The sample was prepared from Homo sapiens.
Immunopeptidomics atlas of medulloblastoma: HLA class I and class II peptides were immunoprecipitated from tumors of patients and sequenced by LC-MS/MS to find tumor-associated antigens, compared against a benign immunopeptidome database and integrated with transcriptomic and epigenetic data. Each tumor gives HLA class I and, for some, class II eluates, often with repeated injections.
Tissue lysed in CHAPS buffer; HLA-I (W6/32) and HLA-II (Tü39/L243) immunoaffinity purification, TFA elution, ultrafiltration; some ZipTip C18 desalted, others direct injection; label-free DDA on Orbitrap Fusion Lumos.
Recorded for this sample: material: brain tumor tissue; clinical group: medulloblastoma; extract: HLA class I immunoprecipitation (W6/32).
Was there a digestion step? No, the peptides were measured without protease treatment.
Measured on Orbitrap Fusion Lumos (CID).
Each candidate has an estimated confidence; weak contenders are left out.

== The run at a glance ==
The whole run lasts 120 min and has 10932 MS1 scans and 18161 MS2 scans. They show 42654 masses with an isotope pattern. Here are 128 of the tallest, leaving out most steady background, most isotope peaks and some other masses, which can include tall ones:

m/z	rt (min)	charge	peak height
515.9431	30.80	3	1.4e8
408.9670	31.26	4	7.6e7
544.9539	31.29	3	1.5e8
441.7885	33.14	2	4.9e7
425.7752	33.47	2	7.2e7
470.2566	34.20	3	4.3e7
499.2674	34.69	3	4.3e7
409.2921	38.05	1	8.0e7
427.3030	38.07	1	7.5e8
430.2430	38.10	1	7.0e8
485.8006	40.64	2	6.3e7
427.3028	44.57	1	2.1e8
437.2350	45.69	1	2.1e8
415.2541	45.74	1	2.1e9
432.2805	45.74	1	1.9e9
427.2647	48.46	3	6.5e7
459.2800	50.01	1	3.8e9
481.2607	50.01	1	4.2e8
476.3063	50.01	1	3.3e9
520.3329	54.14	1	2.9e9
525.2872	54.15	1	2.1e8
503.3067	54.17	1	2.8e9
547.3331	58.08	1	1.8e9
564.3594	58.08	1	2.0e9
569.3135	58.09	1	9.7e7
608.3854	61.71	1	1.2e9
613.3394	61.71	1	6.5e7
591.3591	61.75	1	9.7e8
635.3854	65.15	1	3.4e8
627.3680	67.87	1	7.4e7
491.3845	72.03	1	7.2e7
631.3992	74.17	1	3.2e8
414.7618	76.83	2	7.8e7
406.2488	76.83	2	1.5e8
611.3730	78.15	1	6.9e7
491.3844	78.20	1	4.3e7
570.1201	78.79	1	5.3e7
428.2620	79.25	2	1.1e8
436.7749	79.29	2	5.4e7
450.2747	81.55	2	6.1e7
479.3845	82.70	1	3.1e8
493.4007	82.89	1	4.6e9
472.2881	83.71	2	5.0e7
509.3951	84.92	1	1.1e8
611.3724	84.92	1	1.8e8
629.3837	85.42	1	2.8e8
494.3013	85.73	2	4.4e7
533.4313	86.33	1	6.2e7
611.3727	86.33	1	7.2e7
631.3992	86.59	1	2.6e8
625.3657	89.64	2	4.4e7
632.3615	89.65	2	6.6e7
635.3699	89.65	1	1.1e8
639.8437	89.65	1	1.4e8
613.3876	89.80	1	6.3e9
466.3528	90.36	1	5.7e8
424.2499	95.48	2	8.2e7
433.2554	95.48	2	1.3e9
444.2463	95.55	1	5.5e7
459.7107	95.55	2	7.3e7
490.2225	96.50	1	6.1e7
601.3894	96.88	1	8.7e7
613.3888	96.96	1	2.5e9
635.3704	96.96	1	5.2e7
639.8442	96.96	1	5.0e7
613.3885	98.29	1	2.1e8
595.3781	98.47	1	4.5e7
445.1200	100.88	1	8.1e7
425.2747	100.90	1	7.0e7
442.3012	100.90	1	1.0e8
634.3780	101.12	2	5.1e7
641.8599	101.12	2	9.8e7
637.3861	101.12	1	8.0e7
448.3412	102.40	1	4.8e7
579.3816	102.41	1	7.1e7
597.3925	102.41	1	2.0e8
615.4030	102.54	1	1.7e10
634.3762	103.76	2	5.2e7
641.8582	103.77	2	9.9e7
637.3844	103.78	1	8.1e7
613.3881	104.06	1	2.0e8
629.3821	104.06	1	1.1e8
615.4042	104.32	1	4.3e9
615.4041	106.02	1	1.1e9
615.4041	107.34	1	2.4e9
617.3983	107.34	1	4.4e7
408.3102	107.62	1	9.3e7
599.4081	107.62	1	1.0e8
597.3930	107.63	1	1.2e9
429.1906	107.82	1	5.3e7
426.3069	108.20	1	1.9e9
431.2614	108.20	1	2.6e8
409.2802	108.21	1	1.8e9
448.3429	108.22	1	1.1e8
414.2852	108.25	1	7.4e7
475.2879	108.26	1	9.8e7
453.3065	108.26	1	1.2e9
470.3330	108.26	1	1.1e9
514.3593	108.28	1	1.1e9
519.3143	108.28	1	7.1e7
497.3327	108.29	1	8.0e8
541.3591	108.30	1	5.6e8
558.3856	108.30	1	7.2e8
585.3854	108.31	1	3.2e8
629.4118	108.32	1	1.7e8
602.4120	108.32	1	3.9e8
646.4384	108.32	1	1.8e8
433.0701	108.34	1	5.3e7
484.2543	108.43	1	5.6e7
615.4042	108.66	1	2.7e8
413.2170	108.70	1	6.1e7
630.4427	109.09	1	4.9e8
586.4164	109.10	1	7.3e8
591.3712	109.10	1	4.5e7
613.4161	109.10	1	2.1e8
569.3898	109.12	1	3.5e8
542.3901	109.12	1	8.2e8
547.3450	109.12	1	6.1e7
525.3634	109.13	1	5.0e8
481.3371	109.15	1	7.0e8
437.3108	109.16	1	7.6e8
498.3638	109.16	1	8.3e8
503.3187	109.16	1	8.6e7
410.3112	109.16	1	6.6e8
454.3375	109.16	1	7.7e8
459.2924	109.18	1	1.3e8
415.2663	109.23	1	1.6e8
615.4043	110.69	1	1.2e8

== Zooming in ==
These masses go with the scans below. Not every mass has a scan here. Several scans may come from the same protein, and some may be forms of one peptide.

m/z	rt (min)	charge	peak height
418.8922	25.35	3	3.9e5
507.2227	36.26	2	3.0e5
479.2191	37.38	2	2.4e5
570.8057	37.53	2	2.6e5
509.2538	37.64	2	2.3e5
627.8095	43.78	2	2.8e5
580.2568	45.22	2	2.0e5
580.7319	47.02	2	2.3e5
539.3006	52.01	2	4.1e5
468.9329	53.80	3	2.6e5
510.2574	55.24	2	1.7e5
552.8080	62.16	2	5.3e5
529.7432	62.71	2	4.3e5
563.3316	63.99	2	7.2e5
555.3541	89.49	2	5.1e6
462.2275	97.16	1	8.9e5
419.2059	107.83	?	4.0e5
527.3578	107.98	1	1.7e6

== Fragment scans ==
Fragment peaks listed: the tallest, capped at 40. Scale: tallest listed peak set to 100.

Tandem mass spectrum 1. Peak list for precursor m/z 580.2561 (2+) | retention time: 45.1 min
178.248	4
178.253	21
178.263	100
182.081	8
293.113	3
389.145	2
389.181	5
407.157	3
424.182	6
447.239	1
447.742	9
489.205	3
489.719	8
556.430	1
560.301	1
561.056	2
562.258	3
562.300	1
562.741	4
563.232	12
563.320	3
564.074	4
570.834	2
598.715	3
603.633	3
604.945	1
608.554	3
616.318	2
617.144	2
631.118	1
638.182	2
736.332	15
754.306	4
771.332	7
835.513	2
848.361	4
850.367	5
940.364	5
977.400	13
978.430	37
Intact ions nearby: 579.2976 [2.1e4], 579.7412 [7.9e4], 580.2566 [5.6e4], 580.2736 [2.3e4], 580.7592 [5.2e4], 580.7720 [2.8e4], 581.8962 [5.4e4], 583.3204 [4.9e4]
Candidate: YPQPSYNQY
Confidence in the match: 99%
Annotated peaks: 182.081 is y1; 293.113 is y2-17; 389.181 is b3; 407.157 is y3-17; 424.182 is y3; 736.332 is b6; 754.306 is y6-17; 771.332 is y6; 850.367 is b7; 978.430 is b8

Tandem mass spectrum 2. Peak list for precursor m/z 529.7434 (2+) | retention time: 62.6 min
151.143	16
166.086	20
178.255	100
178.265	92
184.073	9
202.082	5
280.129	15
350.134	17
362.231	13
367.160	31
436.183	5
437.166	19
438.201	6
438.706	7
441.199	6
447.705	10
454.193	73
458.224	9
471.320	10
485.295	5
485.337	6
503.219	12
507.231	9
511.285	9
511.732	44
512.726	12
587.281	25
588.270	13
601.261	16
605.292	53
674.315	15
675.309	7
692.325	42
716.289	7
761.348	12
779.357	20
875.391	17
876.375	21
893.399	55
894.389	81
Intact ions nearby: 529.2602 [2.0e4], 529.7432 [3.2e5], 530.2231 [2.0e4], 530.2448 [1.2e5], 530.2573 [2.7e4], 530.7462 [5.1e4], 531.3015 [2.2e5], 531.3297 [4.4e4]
Candidate: QTIDFSSNF
Confidence in the match: 99%
Annotated peaks: 166.086 is y1; 184.073 is SN-18 internal; 202.082 is SN internal; 280.129 is y2; 350.134 is y3-17; 367.160 is y3; 436.183 is y4-18; 437.166 is y4-17; 441.199 is b4-17; 454.193 is y4; 458.224 is b4; 587.281 is b5-18; 588.270 is b5-17; 601.261 is y5; 605.292 is b5; 674.315 is b6-18; 692.325 is b6; 716.289 is y6; 761.348 is b7-18; 779.357 is b7; 875.391 is b8-18; 876.375 is b8-17; 893.399 is b8

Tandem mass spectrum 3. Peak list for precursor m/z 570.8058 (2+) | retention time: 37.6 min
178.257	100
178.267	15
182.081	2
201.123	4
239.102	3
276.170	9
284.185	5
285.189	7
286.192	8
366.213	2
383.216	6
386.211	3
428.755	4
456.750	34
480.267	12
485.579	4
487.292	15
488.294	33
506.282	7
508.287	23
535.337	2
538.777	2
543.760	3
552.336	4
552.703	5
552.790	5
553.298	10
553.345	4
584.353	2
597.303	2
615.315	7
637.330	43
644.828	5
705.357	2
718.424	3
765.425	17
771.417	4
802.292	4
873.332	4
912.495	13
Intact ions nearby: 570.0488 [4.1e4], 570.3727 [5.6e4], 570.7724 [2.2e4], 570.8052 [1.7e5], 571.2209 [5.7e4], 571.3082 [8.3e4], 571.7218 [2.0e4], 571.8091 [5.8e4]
Candidate: EVFKERIGY
Confidence in the match: 99%
Annotated peaks: 182.081 is y1; 201.123 is a2; 239.102 is y2; 276.170 is FK internal; 383.216 is y6(2+); 386.211 is b6-18(2+); 456.750 is y7(2+); 480.267 is b8(2+); 506.282 is y8(2+); 508.287 is y4; 615.315 is b5-18; 637.330 is y5; 765.425 is y6; 771.417 is b6-18; 912.495 is y7

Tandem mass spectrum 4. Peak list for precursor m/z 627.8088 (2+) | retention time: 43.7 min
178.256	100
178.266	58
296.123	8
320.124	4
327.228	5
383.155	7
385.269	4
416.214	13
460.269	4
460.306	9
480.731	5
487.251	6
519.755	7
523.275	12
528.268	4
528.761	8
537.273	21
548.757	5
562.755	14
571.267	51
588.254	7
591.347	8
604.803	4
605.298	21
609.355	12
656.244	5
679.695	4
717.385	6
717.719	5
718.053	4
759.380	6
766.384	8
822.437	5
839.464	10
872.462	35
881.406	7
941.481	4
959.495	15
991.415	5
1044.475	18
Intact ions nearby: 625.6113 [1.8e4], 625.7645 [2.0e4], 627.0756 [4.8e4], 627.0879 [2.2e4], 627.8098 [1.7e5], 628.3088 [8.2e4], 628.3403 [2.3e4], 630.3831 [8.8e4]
Candidate: LPYDRNISNY
Confidence in the match: 99%
Annotated peaks: 296.123 is y2; 383.155 is y3; 528.268 is b9-18(2+); 528.761 is b9-17(2+); 537.273 is b9(2+); 562.755 is y9-17(2+); 571.267 is y9(2+); 759.380 is b6; 766.384 is y6; 872.462 is b7; 881.406 is y7; 941.481 is b8-18; 959.495 is b8; 1044.475 is y8

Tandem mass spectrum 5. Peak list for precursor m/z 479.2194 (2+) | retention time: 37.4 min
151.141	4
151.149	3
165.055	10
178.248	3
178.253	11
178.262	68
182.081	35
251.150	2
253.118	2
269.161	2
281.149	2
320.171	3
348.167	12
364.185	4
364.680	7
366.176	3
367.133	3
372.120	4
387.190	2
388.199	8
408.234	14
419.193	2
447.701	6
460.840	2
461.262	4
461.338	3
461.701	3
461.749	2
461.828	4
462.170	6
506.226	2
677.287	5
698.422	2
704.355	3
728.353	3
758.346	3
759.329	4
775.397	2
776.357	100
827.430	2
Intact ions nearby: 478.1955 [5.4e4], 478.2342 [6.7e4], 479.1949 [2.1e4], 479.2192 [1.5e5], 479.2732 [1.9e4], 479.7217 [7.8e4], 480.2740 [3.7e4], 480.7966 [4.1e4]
Candidate: YPTGSGNVY
Confidence in the match: 98%
Annotated peaks: 182.081 is y1; 281.149 is y2; 419.193 is b4; 506.226 is b5; 677.287 is b7; 758.346 is b8-18; 759.329 is b8-17; 776.357 is b8

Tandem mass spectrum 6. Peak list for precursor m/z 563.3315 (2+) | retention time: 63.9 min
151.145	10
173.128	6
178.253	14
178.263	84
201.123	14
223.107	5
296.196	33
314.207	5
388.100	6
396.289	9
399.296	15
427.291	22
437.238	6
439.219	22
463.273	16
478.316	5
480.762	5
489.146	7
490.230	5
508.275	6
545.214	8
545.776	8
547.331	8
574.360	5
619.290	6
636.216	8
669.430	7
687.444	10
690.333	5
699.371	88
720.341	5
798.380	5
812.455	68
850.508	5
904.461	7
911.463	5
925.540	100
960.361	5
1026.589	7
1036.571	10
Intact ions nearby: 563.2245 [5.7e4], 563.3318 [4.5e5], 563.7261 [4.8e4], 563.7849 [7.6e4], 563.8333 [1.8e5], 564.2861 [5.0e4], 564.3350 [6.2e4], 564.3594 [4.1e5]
Candidate: VTIIFIYEK
Confidence in the match: 99%
Annotated peaks: 173.128 is a2; 201.123 is b2; 296.196 is b3-18; 314.207 is b3; 399.296 is a4; 427.291 is b4; 439.219 is y3; 463.273 is y7(2+); 574.360 is b5; 669.430 is b6-18; 687.444 is b6; 699.371 is y5; 812.455 is y6; 850.508 is b7; 925.540 is y7; 1026.589 is y8

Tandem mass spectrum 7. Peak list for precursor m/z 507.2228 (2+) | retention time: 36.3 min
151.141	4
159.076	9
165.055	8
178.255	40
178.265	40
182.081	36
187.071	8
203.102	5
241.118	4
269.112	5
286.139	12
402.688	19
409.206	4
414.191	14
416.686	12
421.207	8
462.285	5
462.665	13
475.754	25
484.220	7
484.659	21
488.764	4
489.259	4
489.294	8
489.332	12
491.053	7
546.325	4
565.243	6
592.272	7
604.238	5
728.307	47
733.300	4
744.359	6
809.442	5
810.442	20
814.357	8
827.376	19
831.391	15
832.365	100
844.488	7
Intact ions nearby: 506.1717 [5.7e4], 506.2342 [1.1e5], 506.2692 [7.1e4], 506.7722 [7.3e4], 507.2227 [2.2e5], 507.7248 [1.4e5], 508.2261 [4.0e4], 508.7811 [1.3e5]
Candidate: DAVYHM(+15.99)VY
Confidence in the match: 99%
Annotated peaks: 159.076 is a2; 182.081 is y1; 187.071 is b2; 286.139 is b3; 414.191 is y6(2+); 416.686 is b7(2+); 565.243 is y4; 728.307 is y5; 733.300 is b6; 814.357 is b7-18; 827.376 is y6; 832.365 is b7

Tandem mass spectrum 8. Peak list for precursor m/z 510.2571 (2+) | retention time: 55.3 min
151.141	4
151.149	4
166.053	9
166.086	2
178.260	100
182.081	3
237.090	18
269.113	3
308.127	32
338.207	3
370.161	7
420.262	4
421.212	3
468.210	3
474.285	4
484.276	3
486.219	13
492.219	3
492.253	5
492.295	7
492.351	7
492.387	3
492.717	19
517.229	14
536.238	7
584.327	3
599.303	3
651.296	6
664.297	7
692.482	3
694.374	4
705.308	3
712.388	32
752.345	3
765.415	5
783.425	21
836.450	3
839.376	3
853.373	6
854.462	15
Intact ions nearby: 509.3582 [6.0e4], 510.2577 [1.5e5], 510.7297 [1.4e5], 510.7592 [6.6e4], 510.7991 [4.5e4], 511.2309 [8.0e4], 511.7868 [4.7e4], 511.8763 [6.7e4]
Candidate: EIIQDLAAM(+15.99)
Confidence in the match: 99%
Annotated peaks: 166.053 is y1; 237.090 is y2; 308.127 is y3; 338.207 is b3-18; 421.212 is y4; 484.276 is b4; 536.238 is y5; 599.303 is b5; 664.297 is y6; 694.374 is b6-18; 712.388 is b6; 765.415 is b7-18; 783.425 is b7; 836.450 is b8-18; 854.462 is b8
Another precursor seems to contribute: DTVSTFTSY, 2+, precursor 510.73. Ions: 182.081 is y1; 269.113 is y2; 370.161 is y3; 517.229 is y4; 651.296 is b6; 705.308 is y6; 752.345 is b7; 839.376 is b8

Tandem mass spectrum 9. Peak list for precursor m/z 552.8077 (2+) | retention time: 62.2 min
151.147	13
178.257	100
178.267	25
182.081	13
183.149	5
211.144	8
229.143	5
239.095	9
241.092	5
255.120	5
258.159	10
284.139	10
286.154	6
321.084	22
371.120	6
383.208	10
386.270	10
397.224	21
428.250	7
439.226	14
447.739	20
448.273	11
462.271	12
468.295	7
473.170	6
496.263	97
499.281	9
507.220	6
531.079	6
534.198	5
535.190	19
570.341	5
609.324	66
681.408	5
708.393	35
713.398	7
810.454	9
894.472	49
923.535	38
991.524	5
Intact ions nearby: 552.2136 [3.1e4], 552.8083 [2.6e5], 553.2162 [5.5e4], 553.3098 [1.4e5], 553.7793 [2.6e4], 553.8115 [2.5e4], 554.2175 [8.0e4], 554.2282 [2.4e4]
Candidate: LPWVGKELY
Confidence in the match: 99%
Annotated peaks: 182.081 is y1; 183.149 is a2; 211.144 is b2; 258.159 is WV-28 internal; 284.139 is PW internal; 286.154 is WV internal; 383.208 is PWV internal; 397.224 is b3; 428.250 is GKEL internal; 439.226 is y7-17(2+); 447.739 is y7(2+); 462.271 is b8(2+); 496.263 is y8(2+); 609.324 is y5; 681.408 is b6; 708.393 is y6; 810.454 is b7; 894.472 is y7; 923.535 is b8; 991.524 is y8

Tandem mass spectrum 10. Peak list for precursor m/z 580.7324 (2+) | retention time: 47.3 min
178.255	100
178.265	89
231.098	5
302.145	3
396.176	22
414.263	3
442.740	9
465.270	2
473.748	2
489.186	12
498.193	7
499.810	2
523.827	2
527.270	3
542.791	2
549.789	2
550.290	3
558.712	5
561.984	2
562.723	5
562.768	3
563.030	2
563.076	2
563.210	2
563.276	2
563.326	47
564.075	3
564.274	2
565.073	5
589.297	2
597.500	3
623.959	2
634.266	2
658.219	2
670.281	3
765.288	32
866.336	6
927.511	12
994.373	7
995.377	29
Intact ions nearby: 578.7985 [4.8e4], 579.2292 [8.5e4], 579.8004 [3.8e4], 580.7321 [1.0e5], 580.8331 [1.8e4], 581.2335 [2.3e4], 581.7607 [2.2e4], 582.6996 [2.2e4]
Candidate: EM(+15.99)NPNYTEF
Confidence in the match: 90%
Annotated peaks: 396.176 is y3; 765.288 is b6; 866.336 is b7; 995.377 is b8

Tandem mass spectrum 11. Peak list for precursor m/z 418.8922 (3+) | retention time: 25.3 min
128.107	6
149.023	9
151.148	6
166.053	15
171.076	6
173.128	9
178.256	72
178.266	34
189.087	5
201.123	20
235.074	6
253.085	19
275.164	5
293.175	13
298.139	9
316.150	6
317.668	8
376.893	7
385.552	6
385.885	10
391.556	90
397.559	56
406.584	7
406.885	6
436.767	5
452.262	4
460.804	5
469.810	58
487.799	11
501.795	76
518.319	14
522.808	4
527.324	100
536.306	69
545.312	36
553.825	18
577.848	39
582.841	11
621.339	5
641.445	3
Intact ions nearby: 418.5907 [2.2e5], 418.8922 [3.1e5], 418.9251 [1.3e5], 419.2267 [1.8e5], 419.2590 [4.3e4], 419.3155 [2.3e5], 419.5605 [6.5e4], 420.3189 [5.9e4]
Candidate: SRFKDRIVSM(+15.99)
Confidence in the match: 90%
Annotated peaks: 166.053 is y1; 189.087 is y2-64; 235.074 is y2-18; 253.085 is y2; 317.668 is b5(2+); 397.559 is precursor-64(3+); 452.262 is b7(2+); 501.795 is b8(2+); 536.306 is b9-18(2+); 545.312 is b9(2+); 621.339 is y5

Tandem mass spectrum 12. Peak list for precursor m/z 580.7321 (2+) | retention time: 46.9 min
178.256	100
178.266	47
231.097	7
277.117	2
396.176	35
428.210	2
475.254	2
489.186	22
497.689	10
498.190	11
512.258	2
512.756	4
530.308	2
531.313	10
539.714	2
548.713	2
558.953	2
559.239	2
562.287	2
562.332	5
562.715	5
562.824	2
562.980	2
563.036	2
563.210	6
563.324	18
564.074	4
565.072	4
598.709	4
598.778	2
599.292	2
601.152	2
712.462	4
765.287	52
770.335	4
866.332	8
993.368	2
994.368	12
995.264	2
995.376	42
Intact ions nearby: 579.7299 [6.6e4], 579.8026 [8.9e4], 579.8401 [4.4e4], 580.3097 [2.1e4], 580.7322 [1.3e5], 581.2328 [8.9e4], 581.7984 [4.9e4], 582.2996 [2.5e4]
Same precursor as scan 10 and at about the same time. Shared peaks include that scan's b6, b7, b8 and y3.
Candidate: EM(+15.99)NPNYTEF
Confidence in the match: 99%
Annotated peaks: 277.117 is y2-18; 396.176 is y3; 559.239 is y4; 765.287 is b6; 770.335 is y6; 866.332 is b7; 995.376 is b8

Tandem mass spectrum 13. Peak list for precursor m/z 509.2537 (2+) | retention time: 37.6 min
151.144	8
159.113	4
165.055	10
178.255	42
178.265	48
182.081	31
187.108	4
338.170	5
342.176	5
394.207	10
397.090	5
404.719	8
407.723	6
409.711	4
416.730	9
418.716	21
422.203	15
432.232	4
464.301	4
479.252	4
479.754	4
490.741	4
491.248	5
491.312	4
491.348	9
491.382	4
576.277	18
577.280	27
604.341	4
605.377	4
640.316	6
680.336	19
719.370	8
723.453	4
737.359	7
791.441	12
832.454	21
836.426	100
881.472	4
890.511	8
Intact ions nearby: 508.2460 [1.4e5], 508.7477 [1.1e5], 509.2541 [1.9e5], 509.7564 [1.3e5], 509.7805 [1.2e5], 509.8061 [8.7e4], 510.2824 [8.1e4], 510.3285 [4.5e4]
Candidate: DSIHQVGVY
Confidence in the match: 90%
Annotated peaks: 182.081 is y1; 338.170 is y3; 409.711 is b8-18(2+); 418.716 is b8(2+); 680.336 is b6; 737.359 is b7; 836.426 is b8

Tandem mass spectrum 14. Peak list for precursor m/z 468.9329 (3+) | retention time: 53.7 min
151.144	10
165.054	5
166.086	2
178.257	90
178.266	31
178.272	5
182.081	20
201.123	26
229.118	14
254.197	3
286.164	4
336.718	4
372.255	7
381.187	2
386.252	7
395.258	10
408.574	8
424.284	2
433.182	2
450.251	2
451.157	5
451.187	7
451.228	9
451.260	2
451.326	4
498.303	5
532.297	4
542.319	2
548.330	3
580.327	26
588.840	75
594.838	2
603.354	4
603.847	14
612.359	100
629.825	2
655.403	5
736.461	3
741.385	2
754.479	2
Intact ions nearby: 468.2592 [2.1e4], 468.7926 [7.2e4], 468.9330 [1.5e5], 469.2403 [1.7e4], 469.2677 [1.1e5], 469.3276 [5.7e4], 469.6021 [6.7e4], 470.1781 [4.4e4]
Candidate: DIINREKLLQY
Confidence in the match: 99%
Annotated peaks: 182.081 is y1; 201.123 is a2; 229.118 is b2; 532.297 is y8(2+); 548.330 is b9(2+); 580.327 is y9-17(2+); 588.840 is y9(2+); 603.354 is b10-18(2+); 603.847 is b10-17(2+); 741.385 is b6

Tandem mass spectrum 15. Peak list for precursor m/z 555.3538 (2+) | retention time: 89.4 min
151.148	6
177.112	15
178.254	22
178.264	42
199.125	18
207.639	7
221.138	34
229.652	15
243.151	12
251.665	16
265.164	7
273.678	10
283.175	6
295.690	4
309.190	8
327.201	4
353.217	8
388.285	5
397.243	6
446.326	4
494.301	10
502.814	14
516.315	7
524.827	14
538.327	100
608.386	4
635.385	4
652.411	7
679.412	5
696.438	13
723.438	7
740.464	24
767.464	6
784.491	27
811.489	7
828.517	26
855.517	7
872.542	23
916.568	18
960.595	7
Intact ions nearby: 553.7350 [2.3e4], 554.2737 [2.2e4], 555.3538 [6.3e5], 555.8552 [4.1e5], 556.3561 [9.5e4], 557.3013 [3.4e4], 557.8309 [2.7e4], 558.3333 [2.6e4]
Candidate: not identified

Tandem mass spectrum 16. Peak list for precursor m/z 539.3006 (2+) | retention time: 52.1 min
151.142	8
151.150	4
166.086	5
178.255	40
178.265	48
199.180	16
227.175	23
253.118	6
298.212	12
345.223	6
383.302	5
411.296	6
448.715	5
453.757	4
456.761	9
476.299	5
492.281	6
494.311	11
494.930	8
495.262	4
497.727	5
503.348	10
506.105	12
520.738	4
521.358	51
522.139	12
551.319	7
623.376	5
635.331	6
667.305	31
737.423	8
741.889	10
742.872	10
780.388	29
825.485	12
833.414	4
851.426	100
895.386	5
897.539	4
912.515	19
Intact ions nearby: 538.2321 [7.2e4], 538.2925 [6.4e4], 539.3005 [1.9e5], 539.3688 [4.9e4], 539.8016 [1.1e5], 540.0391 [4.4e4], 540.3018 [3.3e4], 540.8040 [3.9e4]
Candidate: ILAIERESF
Confidence in the match: 99%
Annotated peaks: 166.086 is y1; 199.180 is a2; 227.175 is b2; 253.118 is y2; 298.212 is b3; 383.302 is a4; 411.296 is b4; 456.761 is b8(2+); 667.305 is y5; 780.388 is y6; 825.485 is b7; 833.414 is y7-18; 851.426 is y7; 912.515 is b8

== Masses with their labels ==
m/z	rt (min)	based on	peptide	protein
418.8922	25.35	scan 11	SRFKDRIVSM(+15.99)	STAG2
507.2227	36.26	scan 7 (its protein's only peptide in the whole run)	DAVYHM(+15.99)VY	NIBAN2 (rests on one peptide)
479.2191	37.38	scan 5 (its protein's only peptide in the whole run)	YPTGSGNVY	IRF2BPL (rests on one peptide)
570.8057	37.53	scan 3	EVFKERIGY	NBEAL2 (or a close relative)
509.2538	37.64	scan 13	DSIHQVGVY	DIP2C (or a close relative)
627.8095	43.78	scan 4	LPYDRNISNY	NBEAL2 (or a close relative)
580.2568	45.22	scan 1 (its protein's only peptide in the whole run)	YPQPSYNQY	HNRNPUL1 (rests on one peptide)
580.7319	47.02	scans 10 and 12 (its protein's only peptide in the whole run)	EM(+15.99)NPNYTEF	GSK3B (or a close relative) (rests on one peptide)
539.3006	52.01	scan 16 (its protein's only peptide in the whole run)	ILAIERESF	WNK1 (rests on one peptide)
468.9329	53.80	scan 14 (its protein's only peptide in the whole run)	DIINREKLLQY	FNTB (rests on one peptide)
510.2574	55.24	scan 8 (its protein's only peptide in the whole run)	EIIQDLAAM(+15.99)	AGO2 (rests on one peptide)
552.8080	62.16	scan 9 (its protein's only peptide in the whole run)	LPWVGKELY	NCBP1 (rests on one peptide)
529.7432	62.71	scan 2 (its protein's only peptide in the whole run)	QTIDFSSNF	EPC2 (rests on one peptide)
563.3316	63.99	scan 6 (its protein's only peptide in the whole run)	VTIIFIYEK	BSG (rests on one peptide)
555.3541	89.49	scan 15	probably an ethoxylated polymer, in a series 44.026 Da apart in neutral mass	-
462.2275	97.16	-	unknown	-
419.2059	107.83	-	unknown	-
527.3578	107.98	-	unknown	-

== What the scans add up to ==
- Scans 3 and 4: 2 peptides of Neurobeachin-like protein 2 (NBEAL2, Q6ZNJ1). These scans cover residues 400-408 and 2423-2432 of its 2754 residues. Each could also come from a close relative.